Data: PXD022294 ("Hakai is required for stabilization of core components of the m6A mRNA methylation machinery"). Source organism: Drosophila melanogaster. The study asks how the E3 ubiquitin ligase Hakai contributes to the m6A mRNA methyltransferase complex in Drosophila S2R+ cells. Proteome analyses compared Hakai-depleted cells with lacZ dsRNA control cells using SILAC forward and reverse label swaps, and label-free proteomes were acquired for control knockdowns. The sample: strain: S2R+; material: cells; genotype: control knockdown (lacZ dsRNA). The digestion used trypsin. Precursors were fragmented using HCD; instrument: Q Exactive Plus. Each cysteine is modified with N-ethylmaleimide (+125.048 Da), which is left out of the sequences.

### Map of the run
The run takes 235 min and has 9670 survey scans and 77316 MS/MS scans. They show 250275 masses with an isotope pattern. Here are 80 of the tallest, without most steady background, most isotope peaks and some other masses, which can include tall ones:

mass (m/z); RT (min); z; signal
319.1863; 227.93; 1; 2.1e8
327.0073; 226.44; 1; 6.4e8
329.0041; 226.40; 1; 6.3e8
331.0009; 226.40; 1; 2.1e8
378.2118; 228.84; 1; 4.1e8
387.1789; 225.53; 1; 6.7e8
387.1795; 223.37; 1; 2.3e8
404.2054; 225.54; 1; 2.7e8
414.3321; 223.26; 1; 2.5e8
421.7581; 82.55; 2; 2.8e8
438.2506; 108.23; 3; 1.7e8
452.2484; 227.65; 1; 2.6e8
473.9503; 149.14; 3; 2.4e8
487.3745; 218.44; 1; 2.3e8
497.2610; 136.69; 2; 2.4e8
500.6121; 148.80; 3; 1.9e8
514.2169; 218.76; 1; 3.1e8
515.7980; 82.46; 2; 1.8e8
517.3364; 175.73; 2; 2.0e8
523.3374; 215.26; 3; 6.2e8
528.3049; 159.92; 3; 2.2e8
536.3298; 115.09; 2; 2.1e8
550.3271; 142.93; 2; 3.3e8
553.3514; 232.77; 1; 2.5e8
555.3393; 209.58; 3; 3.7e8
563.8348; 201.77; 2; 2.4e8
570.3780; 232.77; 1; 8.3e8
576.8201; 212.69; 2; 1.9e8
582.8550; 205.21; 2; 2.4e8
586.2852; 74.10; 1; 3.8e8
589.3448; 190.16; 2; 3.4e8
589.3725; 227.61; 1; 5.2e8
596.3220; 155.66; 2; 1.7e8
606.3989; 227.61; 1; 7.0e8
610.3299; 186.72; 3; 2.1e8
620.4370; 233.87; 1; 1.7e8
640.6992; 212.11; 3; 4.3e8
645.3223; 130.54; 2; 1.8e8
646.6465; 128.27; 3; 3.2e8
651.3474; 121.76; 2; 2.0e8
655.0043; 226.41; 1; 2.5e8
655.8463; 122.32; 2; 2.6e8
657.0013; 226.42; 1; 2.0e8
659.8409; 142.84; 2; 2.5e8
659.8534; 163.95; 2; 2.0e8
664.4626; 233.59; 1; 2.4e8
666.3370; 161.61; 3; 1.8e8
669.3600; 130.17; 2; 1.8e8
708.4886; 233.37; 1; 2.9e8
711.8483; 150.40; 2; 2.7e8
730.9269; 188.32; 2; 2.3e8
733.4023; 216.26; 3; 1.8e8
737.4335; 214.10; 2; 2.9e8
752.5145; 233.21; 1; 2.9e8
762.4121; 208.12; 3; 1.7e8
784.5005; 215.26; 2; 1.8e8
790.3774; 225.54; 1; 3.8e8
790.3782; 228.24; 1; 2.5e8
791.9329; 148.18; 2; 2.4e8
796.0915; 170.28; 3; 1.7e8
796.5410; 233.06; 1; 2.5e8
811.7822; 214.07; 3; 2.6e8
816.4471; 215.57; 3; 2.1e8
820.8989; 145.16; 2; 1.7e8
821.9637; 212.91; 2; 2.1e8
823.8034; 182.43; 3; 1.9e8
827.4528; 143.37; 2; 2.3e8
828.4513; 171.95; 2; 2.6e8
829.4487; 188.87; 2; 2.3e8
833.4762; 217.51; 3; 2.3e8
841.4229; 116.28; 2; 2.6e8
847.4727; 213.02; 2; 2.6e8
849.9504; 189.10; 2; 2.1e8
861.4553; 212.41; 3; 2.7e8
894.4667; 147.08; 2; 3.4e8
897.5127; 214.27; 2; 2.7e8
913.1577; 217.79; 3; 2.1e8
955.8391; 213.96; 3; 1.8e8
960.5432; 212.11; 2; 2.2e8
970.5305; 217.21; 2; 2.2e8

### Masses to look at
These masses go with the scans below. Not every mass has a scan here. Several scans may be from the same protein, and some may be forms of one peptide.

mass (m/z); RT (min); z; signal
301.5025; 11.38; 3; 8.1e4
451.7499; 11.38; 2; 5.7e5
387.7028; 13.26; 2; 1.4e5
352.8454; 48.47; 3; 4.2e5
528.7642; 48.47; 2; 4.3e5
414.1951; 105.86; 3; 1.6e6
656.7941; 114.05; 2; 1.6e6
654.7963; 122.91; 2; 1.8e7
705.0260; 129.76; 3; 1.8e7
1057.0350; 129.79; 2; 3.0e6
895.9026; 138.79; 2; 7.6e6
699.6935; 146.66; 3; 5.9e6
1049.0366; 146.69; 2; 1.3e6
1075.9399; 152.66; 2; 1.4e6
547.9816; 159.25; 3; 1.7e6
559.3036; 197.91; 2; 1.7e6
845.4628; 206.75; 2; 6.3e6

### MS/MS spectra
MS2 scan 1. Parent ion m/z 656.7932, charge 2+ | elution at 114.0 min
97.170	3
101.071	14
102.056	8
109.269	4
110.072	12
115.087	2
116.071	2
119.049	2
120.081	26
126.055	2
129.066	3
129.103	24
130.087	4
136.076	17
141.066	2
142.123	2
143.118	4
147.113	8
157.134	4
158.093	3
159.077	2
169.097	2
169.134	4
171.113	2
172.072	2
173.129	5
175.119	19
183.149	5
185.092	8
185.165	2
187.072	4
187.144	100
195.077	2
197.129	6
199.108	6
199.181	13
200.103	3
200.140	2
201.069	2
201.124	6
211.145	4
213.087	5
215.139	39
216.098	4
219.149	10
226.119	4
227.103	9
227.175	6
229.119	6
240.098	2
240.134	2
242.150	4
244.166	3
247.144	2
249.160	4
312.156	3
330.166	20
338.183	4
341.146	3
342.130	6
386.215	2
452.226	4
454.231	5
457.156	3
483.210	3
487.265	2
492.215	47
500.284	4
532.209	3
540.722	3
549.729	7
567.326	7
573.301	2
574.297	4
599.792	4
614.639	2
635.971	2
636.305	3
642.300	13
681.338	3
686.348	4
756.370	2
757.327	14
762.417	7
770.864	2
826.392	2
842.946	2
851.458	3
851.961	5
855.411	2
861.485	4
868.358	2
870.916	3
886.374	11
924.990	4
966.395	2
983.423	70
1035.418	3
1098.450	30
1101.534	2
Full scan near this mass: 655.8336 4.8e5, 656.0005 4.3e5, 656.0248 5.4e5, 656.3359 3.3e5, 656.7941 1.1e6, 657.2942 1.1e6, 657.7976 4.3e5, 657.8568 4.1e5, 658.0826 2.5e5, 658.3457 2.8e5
Leading candidate: TLDPEDW[+3.9949]NYR
ID confidence: 0.90
Alternative assignments: none
Fragment assignments: 102.06 immonium E; 136.08 immonium Y; 158.09 y1-17; 175.12 y1; 185.09 int(DP-28); 187.14 a2; 197.13 b2-18; 199.11 int(PE-28); 201.12 int(LD-28); 213.09 int(DP); 215.14 b2; 227.10 int(PE); 229.12 int(LD); 312.16 b3-18; 330.17 b3; 338.18 y2; 342.13 int(DPE); 452.23 y3; 457.16 int(DPED); 483.21 y7-18^2; 492.22 y7^2; 540.72 y8-18^2; 549.73 y8^2; 642.30 y4; 757.33 y5; 868.36 y6-18; 886.37 y6; 966.40 y7-17; 983.42 y7; 1098.45 y8

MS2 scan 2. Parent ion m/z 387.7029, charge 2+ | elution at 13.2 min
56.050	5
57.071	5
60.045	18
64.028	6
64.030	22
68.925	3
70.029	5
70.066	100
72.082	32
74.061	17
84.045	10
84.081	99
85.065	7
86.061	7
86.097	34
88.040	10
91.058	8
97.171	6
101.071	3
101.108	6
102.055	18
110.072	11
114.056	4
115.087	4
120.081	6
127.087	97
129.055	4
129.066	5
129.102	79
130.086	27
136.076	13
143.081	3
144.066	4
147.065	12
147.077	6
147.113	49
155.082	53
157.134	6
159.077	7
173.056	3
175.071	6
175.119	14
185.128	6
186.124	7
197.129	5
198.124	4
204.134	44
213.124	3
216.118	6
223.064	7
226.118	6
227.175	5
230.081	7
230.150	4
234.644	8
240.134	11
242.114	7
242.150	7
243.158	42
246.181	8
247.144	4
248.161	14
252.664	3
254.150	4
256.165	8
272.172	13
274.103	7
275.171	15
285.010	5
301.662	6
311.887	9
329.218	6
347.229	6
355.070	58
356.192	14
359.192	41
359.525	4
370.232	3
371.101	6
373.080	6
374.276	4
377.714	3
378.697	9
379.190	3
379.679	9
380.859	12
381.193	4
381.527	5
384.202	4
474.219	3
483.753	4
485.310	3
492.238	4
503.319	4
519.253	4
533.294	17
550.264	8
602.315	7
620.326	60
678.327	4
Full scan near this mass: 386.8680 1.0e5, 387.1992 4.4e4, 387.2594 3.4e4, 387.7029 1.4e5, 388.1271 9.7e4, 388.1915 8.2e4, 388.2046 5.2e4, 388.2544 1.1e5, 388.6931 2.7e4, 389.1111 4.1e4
Leading candidate: GPSGEVTK
ID confidence: 0.99
Alternative assignments: none
Fragment assignments: 60.05 immonium S; 70.07 immonium P; 72.08 immonium V; 74.06 immonium T; 84.05 immonium E-18; 84.08 immonium K-17; 101.11 immonium K; 102.06 immonium E; 127.09 a2; 129.10 y1-18; 130.09 y1-17; 147.11 y1; 155.08 b2; 230.15 y2-18; 242.11 b3; 248.16 y2; 274.10 int(SGE); 301.66 y6-18^2; 329.22 y3-18; 347.23 y3; 359.19 y7^2; 378.70 prec-18^2; 379.19 prec-17^2; 533.29 y5; 602.32 y6-18; 620.33 y6

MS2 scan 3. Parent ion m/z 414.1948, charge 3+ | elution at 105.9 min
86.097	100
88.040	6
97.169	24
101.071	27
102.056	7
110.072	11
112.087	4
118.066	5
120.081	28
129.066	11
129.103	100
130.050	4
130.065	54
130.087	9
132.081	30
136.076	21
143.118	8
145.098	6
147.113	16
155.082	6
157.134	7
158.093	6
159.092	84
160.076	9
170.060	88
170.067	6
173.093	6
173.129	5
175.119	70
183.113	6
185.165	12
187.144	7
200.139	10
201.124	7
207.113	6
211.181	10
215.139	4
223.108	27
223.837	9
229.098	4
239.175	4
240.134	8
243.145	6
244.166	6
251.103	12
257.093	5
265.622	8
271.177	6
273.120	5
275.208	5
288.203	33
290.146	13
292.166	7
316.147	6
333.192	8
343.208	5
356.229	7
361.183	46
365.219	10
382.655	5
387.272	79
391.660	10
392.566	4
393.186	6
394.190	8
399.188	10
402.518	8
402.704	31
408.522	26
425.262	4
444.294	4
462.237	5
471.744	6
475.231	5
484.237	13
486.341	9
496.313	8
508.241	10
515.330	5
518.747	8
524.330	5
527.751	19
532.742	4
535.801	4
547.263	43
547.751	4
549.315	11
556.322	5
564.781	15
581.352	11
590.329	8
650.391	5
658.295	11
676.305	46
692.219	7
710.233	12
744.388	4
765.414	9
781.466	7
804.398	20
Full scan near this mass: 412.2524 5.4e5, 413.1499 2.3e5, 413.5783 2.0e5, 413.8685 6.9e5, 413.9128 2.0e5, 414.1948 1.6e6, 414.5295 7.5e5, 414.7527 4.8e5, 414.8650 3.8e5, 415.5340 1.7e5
Leading candidate: WSYKEWADR
ID confidence: 0.99
Alternative assignments: none
Fragment assignments: 88.04 immonium D; 102.06 immonium E; 112.09 immonium R-17; 136.08 immonium Y; 158.09 y1-17; 159.09 immonium W; 175.12 y1; 265.62 y4-17^2; 273.12 y2-17; 290.15 y2; 361.18 y3; 394.19 y6-17^2; 402.70 y6^2; 408.52 prec-17^3; 475.23 y7-18^2; 484.24 y7^2; 508.24 int(SYKE); 518.75 y8-18^2; 527.75 y8^2; 547.26 y4; 658.30 y5-18; 676.31 y5; 804.40 y6

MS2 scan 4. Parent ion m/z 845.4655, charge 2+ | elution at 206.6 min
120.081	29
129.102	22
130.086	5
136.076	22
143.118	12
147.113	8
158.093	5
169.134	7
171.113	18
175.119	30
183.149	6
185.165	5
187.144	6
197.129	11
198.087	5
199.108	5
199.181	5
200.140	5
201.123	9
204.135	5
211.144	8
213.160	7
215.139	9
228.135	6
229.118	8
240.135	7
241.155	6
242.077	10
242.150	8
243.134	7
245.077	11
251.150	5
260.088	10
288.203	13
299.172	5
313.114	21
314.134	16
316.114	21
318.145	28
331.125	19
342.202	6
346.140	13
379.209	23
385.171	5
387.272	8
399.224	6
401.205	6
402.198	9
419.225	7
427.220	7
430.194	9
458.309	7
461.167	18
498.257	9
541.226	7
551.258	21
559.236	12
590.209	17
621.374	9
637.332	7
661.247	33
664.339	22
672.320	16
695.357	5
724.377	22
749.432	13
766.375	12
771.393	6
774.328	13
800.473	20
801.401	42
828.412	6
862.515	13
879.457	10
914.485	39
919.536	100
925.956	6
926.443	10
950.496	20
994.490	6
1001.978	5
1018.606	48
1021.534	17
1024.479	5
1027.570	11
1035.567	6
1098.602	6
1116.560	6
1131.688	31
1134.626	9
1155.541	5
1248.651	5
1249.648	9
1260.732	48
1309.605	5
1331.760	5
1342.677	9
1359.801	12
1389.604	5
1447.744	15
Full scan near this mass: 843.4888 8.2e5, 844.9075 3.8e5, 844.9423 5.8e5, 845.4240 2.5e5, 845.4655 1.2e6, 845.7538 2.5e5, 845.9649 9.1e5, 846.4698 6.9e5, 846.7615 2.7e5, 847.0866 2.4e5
Leading candidate: DGSAVELVGLQYAVLR
ID confidence: 0.99
Alternative assignments: none
Fragment assignments: 136.08 immonium Y; 158.09 y1-17; 175.12 y1; 242.08 b3-18; 260.09 b3; 288.20 y2; 299.17 int(GLQ); 313.11 b4-18; 331.13 b4; 342.20 int(VEL); 387.27 y3; 399.22 int(ELVG); 402.20 a5; 430.19 b5; 458.31 y4; 541.23 b6-18; 559.24 b6; 621.37 y5; 672.32 b7; 749.43 y6; 771.39 b8; 828.41 b9; 862.52 y7; 919.54 y8; 1018.61 y9; 1131.69 y10; 1260.73 y11; 1359.80 y12

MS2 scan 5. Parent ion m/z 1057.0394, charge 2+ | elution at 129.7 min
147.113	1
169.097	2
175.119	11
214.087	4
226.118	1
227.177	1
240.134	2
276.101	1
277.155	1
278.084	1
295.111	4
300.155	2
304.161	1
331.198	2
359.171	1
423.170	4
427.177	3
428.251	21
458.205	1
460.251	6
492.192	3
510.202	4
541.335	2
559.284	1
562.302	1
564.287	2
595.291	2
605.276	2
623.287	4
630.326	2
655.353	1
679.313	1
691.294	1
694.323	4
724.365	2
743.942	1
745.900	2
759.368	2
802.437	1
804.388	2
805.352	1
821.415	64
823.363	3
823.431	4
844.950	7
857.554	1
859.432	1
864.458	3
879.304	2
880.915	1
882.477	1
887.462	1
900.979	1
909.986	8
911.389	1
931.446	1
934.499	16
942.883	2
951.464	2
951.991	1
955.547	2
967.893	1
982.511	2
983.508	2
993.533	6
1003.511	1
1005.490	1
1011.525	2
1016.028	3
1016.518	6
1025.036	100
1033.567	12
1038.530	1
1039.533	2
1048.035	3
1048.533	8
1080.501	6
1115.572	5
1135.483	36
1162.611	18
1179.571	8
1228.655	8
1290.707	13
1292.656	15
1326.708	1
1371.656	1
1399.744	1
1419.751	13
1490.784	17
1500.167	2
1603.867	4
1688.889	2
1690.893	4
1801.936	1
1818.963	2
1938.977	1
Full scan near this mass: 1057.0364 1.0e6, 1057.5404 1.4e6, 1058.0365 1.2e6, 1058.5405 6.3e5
Leading candidate: FM[+15.9949]QSLAEKEVIPYTGVER
ID confidence: 0.99
Alternative assignments: none
Fragment assignments: 175.12 y1; 276.10 int(M[+15.9949]Q); 295.11 b2; 304.16 y2; 359.17 b3-64; 423.17 b3; 460.25 y4; 492.19 b4-18; 510.20 b4; 559.28 b5-64; 595.29 a5; 605.28 b5-18; 623.29 b5; 630.33 b6-64; 694.32 b6; 724.37 y6; 745.90 y13^2; 759.37 b7-64; 802.44 y14^2; 804.39 y7-17; 805.35 b7-18; 821.42 y7; 823.36 b7; 887.46 b8-64; 900.98 y16-18^2; 909.99 y16^2; 934.50 y8; 951.46 b8; 983.51 y17^2; 1025.04 prec-64^2; 1033.57 y9; 1048.04 prec-18^2; 1080.50 b9; 1115.57 b10-64; 1162.61 y10; 1179.57 b10; 1228.66 b11-64; 1290.71 y11; 1292.66 b11; 1419.75 y12; 1490.78 y13; 1603.87 y14; 1690.89 y15; 1801.94 y16-17; 1818.96 y16

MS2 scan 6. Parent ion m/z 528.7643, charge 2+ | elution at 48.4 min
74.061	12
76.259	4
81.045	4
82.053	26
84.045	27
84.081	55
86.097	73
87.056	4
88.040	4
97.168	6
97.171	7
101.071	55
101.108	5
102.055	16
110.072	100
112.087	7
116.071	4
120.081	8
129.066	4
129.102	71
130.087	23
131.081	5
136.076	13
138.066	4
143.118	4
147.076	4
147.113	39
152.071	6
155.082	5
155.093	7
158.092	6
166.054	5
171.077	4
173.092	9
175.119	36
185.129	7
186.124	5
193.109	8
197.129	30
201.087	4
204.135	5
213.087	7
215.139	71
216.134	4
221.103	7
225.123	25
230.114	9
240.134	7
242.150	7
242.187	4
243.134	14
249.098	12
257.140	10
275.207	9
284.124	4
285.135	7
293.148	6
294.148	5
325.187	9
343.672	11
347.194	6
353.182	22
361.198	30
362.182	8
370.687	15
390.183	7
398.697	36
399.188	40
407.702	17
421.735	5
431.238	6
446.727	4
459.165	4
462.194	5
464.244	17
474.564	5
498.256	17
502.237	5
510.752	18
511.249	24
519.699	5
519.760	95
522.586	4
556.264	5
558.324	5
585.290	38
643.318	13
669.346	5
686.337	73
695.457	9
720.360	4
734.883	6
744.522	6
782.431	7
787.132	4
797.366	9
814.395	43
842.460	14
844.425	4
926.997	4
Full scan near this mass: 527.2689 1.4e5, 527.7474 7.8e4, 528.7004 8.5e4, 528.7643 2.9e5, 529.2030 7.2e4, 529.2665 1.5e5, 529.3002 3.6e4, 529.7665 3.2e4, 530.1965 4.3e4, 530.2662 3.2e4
Leading candidate: ELQTSHWR
ID confidence: 0.99
Alternative assignments: none
Fragment assignments: 74.06 immonium T; 84.05 immonium E-18; 86.10 immonium L/I; 101.07 immonium Q; 102.06 a1; 110.07 immonium H; 112.09 immonium R-17; 158.09 y1-17; 175.12 y1; 215.14 a2; 225.12 b2-18; 230.11 int(QT); 242.15 int(LQ); 243.13 b2; 293.15 y4^2; 343.67 y5^2; 353.18 b3-18; 361.20 y2; 398.70 y6-18^2; 399.19 y6-17^2; 407.70 y6^2; 464.24 y7^2; 498.26 y3; 519.76 prec-18^2; 585.29 y4; 686.34 y5; 797.37 y6-17; 814.40 y6

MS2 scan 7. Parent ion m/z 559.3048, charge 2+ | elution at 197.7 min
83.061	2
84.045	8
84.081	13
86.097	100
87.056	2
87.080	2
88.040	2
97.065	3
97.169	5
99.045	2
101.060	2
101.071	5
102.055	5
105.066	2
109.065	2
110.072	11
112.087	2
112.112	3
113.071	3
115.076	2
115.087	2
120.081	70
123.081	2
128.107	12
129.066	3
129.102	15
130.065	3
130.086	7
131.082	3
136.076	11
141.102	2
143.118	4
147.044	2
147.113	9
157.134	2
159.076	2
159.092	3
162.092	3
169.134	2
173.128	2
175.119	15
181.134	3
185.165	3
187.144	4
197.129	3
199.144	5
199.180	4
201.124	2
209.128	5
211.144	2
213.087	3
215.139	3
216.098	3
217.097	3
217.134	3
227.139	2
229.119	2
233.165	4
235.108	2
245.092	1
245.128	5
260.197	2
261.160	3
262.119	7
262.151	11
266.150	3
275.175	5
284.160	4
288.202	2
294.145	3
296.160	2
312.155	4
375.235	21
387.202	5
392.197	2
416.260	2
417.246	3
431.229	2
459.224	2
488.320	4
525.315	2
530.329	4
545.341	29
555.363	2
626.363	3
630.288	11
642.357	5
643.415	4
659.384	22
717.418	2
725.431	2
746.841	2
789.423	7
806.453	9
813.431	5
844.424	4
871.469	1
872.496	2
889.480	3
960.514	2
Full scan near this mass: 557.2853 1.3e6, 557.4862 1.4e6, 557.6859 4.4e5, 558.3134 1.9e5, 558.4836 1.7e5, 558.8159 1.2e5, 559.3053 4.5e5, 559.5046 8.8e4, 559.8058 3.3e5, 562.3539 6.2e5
Leading candidate: unassigned

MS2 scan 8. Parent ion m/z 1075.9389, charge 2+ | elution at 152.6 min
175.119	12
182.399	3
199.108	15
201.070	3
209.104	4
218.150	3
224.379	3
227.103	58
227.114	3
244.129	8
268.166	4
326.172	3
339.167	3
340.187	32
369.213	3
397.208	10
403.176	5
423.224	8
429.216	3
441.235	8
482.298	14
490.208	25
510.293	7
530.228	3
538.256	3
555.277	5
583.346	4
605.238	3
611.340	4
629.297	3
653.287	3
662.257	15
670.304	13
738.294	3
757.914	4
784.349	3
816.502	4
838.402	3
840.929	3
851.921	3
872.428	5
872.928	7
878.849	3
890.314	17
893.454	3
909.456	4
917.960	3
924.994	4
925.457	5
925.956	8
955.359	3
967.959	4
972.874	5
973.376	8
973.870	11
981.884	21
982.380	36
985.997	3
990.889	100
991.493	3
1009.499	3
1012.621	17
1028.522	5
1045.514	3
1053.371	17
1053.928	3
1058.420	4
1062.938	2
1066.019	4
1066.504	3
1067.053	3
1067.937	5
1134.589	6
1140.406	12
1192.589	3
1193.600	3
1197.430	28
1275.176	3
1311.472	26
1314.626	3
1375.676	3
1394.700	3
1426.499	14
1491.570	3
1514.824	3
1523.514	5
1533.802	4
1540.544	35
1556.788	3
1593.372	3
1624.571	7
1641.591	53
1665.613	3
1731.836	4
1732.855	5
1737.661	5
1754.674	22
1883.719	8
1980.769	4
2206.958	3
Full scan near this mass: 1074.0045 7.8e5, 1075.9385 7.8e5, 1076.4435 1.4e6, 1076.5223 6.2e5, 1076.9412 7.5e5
Leading candidate: GLPELTNDNGSYCGDSCR
ID confidence: 0.99
Alternative assignments: none
Fragment assignments: 175.12 y1; 199.11 int(PE-28); 227.10 int(PE); 268.17 b3; 340.19 int(LPE); 369.21 a4; 397.21 b4; 403.18 y2; 441.24 int(PELT); 482.30 a5; 490.21 y3; 510.29 b5; 555.28 int(PELTN); 583.35 a6; 605.24 y4; 611.34 b6; 662.26 y5; 670.30 int(PELTND); 890.31 y6; 981.88 y16-18^2; 982.38 y16-17^2; 990.89 y16^2; 1053.37 y7; 1140.41 y8; 1197.43 y9; 1311.47 y10; 1426.50 y11; 1523.51 y12-17; 1540.54 y12; 1624.57 y13-17; 1641.59 y13; 1737.66 y14-17; 1754.67 y14; 1883.72 y15; 1980.77 y16

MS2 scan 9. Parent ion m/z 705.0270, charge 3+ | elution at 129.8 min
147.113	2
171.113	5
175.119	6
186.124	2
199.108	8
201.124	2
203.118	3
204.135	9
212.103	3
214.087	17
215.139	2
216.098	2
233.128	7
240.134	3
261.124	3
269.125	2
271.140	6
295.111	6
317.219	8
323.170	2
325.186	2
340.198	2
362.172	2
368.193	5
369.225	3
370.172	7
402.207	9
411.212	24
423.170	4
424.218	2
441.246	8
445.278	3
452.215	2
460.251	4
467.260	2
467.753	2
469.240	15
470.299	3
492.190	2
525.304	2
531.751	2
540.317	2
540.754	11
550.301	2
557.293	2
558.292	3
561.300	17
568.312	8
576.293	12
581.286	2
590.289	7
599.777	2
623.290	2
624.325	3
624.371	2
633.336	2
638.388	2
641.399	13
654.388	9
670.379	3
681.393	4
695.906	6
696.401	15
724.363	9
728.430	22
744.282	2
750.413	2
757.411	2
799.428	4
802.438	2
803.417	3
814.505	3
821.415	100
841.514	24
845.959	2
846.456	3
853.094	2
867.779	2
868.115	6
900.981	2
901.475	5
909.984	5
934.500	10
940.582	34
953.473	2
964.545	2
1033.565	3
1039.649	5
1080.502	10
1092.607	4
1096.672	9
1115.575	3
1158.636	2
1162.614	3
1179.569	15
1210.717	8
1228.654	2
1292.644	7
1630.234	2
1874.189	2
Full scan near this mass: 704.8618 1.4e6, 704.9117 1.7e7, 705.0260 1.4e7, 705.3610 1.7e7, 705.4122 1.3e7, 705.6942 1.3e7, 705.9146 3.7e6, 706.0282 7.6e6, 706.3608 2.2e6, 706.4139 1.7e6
Same neutral mass as scan 5, in a different charge state and at about the same time. The peaks in common include scan 5's y4, y6, y7, y8, y9, y10, y14^2 and y16^2.
Leading candidate: FM[+15.9949]QSLAEKEVIPYTGVER
ID confidence: 0.99
Alternative assignments: none
Fragment assignments: 175.12 y1; 201.12 int(SL); 216.10 int(QS); 233.13 int(PY-28); 261.12 int(PY); 295.11 b2; 362.17 int(PYT); 402.21 y7-18^2; 411.21 y7^2; 423.17 b3; 460.25 y4; 467.75 y8^2; 470.30 int(KEVI); 492.19 b4-18; 531.75 b9-18^2; 540.75 b9^2; 561.30 y5; 581.29 b10-18^2; 590.29 b10^2; 623.29 b5; 724.36 y6; 802.44 y14^2; 821.42 y7; 845.96 y15^2; 846.46 y15^2 iso1; 900.98 y16-18^2; 901.48 y16-17^2; 909.98 y16^2; 934.50 y8; 1033.57 y9; 1080.50 b9; 1115.58 b10-64; 1162.61 y10; 1179.57 b10; 1228.65 b11-64; 1292.64 b11
Probable co-eluting peptide: TPNGVVLSPVQIGK, charge 2, m/z 704.91; its peaks: 147.11 y1; 199.11 b2; 204.14 y2; 317.22 y3; 370.17 b4; 445.28 y4; 469.24 b5; 568.31 b6; 641.40 y6; 681.39 b7; 728.43 y7; 841.51 y8; 940.58 y9; 964.55 b10; 1039.65 y10; 1092.61 b11; 1096.67 y11; 1210.72 y12

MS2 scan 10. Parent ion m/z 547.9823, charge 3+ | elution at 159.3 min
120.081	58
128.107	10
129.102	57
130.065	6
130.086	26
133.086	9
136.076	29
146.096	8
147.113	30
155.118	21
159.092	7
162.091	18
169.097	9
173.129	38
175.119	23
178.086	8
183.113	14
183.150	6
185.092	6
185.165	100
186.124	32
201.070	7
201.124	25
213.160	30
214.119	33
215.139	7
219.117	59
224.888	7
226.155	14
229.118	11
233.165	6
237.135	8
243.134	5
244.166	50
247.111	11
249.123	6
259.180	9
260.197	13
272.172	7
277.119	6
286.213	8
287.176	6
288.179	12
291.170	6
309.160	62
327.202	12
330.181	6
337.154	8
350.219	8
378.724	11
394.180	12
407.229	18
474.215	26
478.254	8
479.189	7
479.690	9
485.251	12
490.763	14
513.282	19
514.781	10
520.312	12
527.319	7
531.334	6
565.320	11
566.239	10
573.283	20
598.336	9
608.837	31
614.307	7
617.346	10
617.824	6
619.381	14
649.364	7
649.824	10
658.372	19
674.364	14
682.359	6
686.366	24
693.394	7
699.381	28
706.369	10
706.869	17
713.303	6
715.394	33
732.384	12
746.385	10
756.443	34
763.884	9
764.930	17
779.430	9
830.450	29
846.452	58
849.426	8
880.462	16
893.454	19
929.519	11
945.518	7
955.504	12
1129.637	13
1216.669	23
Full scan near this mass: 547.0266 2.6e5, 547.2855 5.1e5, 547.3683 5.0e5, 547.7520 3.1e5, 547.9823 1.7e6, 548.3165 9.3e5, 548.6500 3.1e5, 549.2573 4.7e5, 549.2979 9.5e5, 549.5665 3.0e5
Leading candidate: IVNVSSLVHTQGFIK
ID confidence: 0.99
Alternative assignments: none
Fragment assignments: 120.08 immonium F; 129.10 y1-18; 130.09 y1-17; 147.11 y1; 185.17 a2; 213.16 b2; 260.20 y2; 327.20 b3; 350.22 int(LVH); 565.32 y10^2; 608.84 y11^2; 649.36 y12-18^2; 658.37 y12^2; 693.39 y6; 715.39 y13^2; 764.93 y14^2; 830.45 y7; 929.52 y8; 1129.64 y10; 1216.67 y11

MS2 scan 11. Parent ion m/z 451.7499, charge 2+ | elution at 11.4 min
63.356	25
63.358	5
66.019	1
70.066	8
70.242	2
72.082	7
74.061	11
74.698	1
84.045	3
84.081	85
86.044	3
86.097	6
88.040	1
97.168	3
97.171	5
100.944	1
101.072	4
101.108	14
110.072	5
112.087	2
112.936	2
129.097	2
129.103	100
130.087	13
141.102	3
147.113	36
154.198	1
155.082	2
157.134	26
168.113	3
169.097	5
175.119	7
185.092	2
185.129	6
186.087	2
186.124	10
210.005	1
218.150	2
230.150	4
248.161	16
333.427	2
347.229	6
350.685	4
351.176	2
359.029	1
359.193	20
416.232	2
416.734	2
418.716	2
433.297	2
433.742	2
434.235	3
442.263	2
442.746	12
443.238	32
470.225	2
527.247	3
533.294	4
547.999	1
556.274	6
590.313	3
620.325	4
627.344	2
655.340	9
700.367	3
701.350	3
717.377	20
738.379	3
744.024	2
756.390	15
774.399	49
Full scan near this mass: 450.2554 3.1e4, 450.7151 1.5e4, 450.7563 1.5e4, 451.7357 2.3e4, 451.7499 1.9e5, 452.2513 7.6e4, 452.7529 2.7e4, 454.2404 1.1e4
Relative to scan 2, this peptide measures about 128.09 Da heavier. The peaks in common include scan 2's y1, y2, y3, y5, y6 and y7^2.
Leading candidate: KGPSGEVTK
ID confidence: 0.99
Alternative assignments: none
Fragment assignments: 70.07 immonium P; 72.08 immonium V; 74.06 immonium T; 84.05 immonium E-18; 84.08 immonium K-17; 101.11 a1; 129.10 y1-18; 130.09 y1-17; 147.11 y1; 155.08 int(GP); 168.11 b2-18; 169.10 b2-17; 185.09 int(PS); 186.12 b2; 230.15 y2-18; 248.16 y2; 347.23 y3; 359.19 y7^2; 442.75 prec-18^2; 443.24 prec-17^2; 470.23 int(PSGEV); 533.29 y5; 556.27 b6; 620.33 y6; 627.34 a7; 655.34 b7; 717.38 y7; 738.38 b8-18; 756.39 b8; 774.40 y8

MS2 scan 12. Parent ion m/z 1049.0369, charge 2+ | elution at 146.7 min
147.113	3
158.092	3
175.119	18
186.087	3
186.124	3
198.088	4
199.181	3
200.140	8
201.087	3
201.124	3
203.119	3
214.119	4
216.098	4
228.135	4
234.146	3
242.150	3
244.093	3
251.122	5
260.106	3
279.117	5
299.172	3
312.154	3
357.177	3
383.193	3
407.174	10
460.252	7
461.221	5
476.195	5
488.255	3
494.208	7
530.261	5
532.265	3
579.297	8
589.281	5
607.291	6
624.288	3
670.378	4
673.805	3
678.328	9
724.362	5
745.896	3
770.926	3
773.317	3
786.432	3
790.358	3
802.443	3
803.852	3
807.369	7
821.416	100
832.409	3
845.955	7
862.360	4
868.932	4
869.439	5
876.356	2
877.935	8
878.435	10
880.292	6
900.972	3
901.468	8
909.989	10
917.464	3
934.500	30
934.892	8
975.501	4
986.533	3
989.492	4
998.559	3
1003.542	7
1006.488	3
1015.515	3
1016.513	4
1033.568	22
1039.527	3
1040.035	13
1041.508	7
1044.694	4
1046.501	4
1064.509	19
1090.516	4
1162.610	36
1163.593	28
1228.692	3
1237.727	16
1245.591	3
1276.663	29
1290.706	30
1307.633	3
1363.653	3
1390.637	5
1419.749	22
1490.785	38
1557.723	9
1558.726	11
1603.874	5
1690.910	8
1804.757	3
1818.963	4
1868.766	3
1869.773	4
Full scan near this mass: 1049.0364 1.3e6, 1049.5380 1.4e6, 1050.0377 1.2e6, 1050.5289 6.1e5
Against scan 9, this peptide measures about 16.00 Da lighter. Recurring here: scan 9's y6, y7, y8, y9, y10, y14^2, y15^2 and y16^2. Moved by the same mass: that scan's b2 to 279.12, b3 to 407.17, b5 to 607.29, b9 to 1064.51, b11 to 1276.66.
Leading candidate: FMQSLAEKEVIPYTGVER
ID confidence: 0.99
Alternative assignments: none
Fragment assignments: 158.09 y1-17; 175.12 y1; 198.09 int(QS-18); 201.09 int(AE); 201.12 int(SL); 216.10 int(QS); 251.12 a2; 260.11 int(MQ); 279.12 b2; 407.17 b3; 460.25 y4; 476.20 b4-18; 494.21 b4; 579.30 a5; 589.28 b5-18; 607.29 b5; 678.33 b6; 724.36 y6; 745.90 y13^2; 802.44 y14^2; 807.37 b7; 821.42 y7; 845.96 y15^2; 900.97 y16-18^2; 901.47 y16-17^2; 909.99 y16^2; 917.46 b8-18; 934.50 y8; 975.50 y17^2; 1033.57 y9; 1040.04 prec-18^2; 1046.50 b9-18; 1064.51 b9; 1162.61 y10; 1276.66 b11; 1290.71 y11; 1419.75 y12; 1490.79 y13; 1603.87 y14; 1690.91 y15; 1818.96 y16

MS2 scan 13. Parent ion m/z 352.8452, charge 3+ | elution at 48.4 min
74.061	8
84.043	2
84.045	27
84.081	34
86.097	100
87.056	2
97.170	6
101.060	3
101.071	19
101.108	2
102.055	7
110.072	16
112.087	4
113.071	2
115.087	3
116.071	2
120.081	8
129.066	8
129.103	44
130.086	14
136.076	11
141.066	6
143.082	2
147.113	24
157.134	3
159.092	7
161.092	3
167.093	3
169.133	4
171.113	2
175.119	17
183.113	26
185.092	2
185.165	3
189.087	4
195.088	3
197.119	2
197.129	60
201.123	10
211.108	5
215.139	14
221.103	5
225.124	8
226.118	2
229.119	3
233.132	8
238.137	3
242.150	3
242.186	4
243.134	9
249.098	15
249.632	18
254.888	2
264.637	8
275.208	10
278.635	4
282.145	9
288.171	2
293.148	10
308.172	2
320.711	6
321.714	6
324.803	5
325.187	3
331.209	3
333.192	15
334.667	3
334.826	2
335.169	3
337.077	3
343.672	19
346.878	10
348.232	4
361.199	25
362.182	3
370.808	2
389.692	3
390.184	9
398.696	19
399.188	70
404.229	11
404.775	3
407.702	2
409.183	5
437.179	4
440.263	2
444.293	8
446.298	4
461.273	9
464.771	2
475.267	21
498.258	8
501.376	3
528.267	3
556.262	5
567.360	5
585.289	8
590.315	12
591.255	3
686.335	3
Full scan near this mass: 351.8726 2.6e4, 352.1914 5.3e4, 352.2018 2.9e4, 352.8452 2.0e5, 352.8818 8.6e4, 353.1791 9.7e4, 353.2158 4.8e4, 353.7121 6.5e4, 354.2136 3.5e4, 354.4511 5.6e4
Same neutral mass as scan 6, in a different charge state and at about the same time. The peaks in common include that scan's y1, y2, y3, y4, y4^2, y5, y5^2 and y6^2.
Leading candidate: ELQTSHWR
ID confidence: 0.99
Alternative assignments: none
Fragment assignments: 74.06 immonium T; 84.05 immonium E-18; 86.10 immonium L/I; 101.07 immonium Q; 102.06 a1; 110.07 immonium H; 112.09 immonium R-17; 159.09 immonium W; 175.12 y1; 215.14 a2; 225.12 b2-18; 243.13 b2; 249.63 y3^2; 293.15 y4^2; 334.67 y5-18^2; 343.67 y5^2; 361.20 y2; 398.70 y6-18^2; 399.19 y6-17^2; 407.70 y6^2; 498.26 y3; 585.29 y4; 686.34 y5

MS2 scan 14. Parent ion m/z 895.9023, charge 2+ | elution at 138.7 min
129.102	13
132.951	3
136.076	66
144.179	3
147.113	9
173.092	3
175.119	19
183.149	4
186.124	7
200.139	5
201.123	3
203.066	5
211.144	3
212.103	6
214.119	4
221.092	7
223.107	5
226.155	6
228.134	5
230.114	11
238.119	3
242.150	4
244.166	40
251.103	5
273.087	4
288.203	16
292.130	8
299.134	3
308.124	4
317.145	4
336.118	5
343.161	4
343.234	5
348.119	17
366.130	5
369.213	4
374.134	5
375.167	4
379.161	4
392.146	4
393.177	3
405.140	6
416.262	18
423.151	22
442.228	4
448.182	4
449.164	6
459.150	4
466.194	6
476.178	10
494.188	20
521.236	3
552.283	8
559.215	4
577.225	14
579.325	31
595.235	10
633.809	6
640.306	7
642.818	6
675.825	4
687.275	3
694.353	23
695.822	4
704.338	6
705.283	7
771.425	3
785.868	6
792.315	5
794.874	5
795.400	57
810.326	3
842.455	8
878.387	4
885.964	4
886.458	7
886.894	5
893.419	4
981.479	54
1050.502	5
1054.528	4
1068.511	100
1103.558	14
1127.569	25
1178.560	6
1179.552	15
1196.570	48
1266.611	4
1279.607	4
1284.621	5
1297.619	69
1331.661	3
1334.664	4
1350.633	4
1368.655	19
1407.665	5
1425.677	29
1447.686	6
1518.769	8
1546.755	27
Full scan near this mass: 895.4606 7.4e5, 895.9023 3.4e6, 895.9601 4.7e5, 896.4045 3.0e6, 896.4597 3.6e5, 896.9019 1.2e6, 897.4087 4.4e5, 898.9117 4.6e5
Leading candidate: DSYGATQSWTDYQLR
ID confidence: 0.99
Alternative assignments: none
Fragment assignments: 136.08 immonium Y; 173.09 int(AT); 175.12 y1; 203.07 b2; 212.10 int(TQ-18); 221.09 int(YG); 223.11 int(SY-28); 230.11 int(TQ); 242.15 int(QL); 251.10 int(SY); 288.20 y2; 292.13 int(YQ); 299.13 int(TQS-18); 308.12 int(SYG); 317.15 int(TQS); 348.12 b3-18; 366.13 b3; 375.17 int(SWT); 379.16 int(SYGA); 393.18 int(YGAT); 405.14 b4-18; 416.26 y3; 423.15 b4; 466.19 a5; 476.18 b5-18; 494.19 b5; 577.23 b6-18; 579.33 y4; 595.24 b6; 640.31 y10-18^2; 675.83 y11-18^2; 694.35 y5; 704.34 y12-18^2; 705.28 b7-18; 785.87 y13-18^2; 792.32 b8-18; 794.87 y13^2; 795.40 y6; 810.33 b8; 886.89 prec-18^2; 981.48 y7; 1050.50 y8-18; 1068.51 y8; 1178.56 y9-18; 1179.55 y9-17; 1196.57 y9; 1279.61 y10-18; 1297.62 y10; 1350.63 y11-18; 1368.66 y11; 1407.67 y12-18; 1425.68 y12

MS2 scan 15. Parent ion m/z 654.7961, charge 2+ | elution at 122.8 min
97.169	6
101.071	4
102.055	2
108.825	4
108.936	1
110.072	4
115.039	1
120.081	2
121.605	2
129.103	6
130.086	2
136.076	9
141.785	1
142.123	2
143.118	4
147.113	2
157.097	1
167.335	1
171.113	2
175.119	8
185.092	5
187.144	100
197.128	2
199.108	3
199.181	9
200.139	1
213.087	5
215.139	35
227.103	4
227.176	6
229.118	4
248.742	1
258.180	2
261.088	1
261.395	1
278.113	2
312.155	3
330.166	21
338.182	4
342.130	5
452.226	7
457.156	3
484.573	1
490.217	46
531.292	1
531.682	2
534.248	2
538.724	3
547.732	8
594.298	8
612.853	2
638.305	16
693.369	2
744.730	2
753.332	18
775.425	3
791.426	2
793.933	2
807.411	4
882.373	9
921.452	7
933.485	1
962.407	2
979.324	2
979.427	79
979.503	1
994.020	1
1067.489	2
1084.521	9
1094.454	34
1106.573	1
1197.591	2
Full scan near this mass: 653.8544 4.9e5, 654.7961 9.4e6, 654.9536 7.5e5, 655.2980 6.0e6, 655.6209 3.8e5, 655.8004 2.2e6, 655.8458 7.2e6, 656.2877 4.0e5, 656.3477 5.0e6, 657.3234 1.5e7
Relative to scan 1, this peptide measures about 3.99 Da lighter. The peaks in common include that scan's b2, b3, y1, y2 and y3. Shifted by that mass, divided by the ion's charge: scan 1's y4 to 638.31, y5 to 753.33, y6 to 882.37, y7 to 979.43, y7^2 to 490.22.
Leading candidate: TLDPEDWNYR
ID confidence: 0.99
Alternative assignments: none
Fragment assignments: 102.06 immonium E; 136.08 immonium Y; 175.12 y1; 185.09 int(DP-28); 187.14 a2; 197.13 b2-18; 199.11 int(PE-28); 213.09 int(DP); 215.14 b2; 227.10 int(PE); 229.12 int(LD); 278.11 int(NY); 312.16 b3-18; 330.17 b3; 338.18 y2; 342.13 int(DPE); 452.23 y3; 457.16 int(DPED); 490.22 y7^2; 538.72 y8-18^2; 547.73 y8^2; 638.31 y4; 753.33 y5; 882.37 y6; 962.41 y7-17; 979.43 y7; 1094.45 y8

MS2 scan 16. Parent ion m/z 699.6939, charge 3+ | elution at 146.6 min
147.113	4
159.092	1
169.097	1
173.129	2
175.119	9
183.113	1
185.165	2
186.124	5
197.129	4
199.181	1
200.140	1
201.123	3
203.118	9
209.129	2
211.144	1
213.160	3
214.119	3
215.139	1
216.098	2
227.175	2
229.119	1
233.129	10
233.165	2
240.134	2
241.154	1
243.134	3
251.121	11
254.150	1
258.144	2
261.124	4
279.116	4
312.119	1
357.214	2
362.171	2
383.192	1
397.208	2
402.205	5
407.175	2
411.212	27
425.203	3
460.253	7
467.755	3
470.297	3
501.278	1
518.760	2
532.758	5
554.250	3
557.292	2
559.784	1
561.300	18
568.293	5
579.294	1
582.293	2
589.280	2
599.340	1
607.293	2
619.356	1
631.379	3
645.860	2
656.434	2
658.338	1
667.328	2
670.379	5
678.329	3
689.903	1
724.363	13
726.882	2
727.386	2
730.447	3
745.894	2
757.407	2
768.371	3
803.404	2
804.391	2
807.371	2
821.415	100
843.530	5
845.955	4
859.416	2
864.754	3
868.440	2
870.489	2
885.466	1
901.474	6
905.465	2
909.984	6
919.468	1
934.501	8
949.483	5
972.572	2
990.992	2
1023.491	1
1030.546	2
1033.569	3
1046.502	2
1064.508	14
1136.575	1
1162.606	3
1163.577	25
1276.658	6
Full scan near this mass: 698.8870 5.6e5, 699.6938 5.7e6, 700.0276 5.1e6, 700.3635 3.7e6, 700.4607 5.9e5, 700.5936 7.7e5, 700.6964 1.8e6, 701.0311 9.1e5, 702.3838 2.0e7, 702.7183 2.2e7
The same neutral mass as scan 12, in a different charge state and at about the same time. Shared peaks include that scan's y6, y7, y8, y9, y10, y13^2, y15^2 and y16^2.
Leading candidate: FMQSLAEKEVIPYTGVER
ID confidence: 0.99
Alternative assignments: none
Fragment assignments: 173.13 int(SL-28); 175.12 y1; 183.11 int(SL-18); 185.17 int(VI-28); 201.12 int(SL); 211.14 int(IP); 213.16 int(VI); 216.10 int(QS); 229.12 int(EV); 233.13 int(PY-28); 240.13 int(EK-18); 251.12 a2; 258.14 int(EK); 261.12 int(PY); 279.12 b2; 357.21 int(KEV); 362.17 int(PYT); 402.21 y7-18^2; 407.18 b3; 411.21 y7^2; 460.25 y4; 467.76 y8^2; 470.30 int(KEVI); 532.76 b9^2; 561.30 y5; 579.29 a5; 582.29 b10^2; 589.28 b5-18; 607.29 b5; 645.86 y11^2; 678.33 b6; 724.36 y6; 745.89 y13^2; 803.40 y7-18; 804.39 y7-17; 807.37 b7; 821.42 y7; 845.96 y15^2; 901.47 y16-17^2; 909.98 y16^2; 934.50 y8; 1033.57 y9; 1046.50 b9-18; 1064.51 b9; 1162.61 y10; 1163.58 b10; 1276.66 b11

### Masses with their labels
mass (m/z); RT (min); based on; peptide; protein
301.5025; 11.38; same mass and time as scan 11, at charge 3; KGPSGEVTK; Glycogen debranching enzyme (C7LAB1)
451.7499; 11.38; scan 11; KGPSGEVTK; Glycogen debranching enzyme (C7LAB1)
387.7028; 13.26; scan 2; GPSGEVTK; Glycogen debranching enzyme (C7LAB1)
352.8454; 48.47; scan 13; ELQTSHWR; Glycogen debranching enzyme (C7LAB1)
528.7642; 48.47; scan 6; ELQTSHWR; Glycogen debranching enzyme (C7LAB1)
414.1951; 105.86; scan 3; WSYKEWADR; Glycogen debranching enzyme (C7LAB1)
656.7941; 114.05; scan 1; TLDPEDW[+3.9949]NYR; Glycogen debranching enzyme (C7LAB1)
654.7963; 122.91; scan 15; TLDPEDWNYR; Glycogen debranching enzyme (C7LAB1)
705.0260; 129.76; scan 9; FM[+15.9949]QSLAEKEVIPYTGVER; Glycogen debranching enzyme (C7LAB1)
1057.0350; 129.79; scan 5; FM[+15.9949]QSLAEKEVIPYTGVER; Glycogen debranching enzyme (C7LAB1)
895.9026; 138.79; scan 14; DSYGATQSWTDYQLR; Glycogen debranching enzyme (C7LAB1)
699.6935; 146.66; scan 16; FMQSLAEKEVIPYTGVER; Glycogen debranching enzyme (C7LAB1)
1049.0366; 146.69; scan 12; FMQSLAEKEVIPYTGVER; Glycogen debranching enzyme (C7LAB1)
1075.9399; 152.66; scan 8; GLPELTNDNGSYCGDSCR; Glycogen debranching enzyme (C7LAB1)
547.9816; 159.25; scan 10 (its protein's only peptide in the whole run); IVNVSSLVHTQGFIK; NADP-retinol dehydrogenase (Q7JYX2) (rests on one peptide)
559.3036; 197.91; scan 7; unassigned; -
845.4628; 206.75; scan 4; DGSAVELVGLQYAVLR; Glycogen debranching enzyme (C7LAB1)

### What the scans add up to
- Scans 1, 2, 3, 4, 5, 6, 8, 9, 11, 12, 13, 14, 15 and 16: 9 peptides of Glycogen debranching enzyme (CG9485-RB, C7LAB1). These scans cover residues 1387-1438, 1466-1480, 1518-1527 and 1591-1616 of its 1640 residues.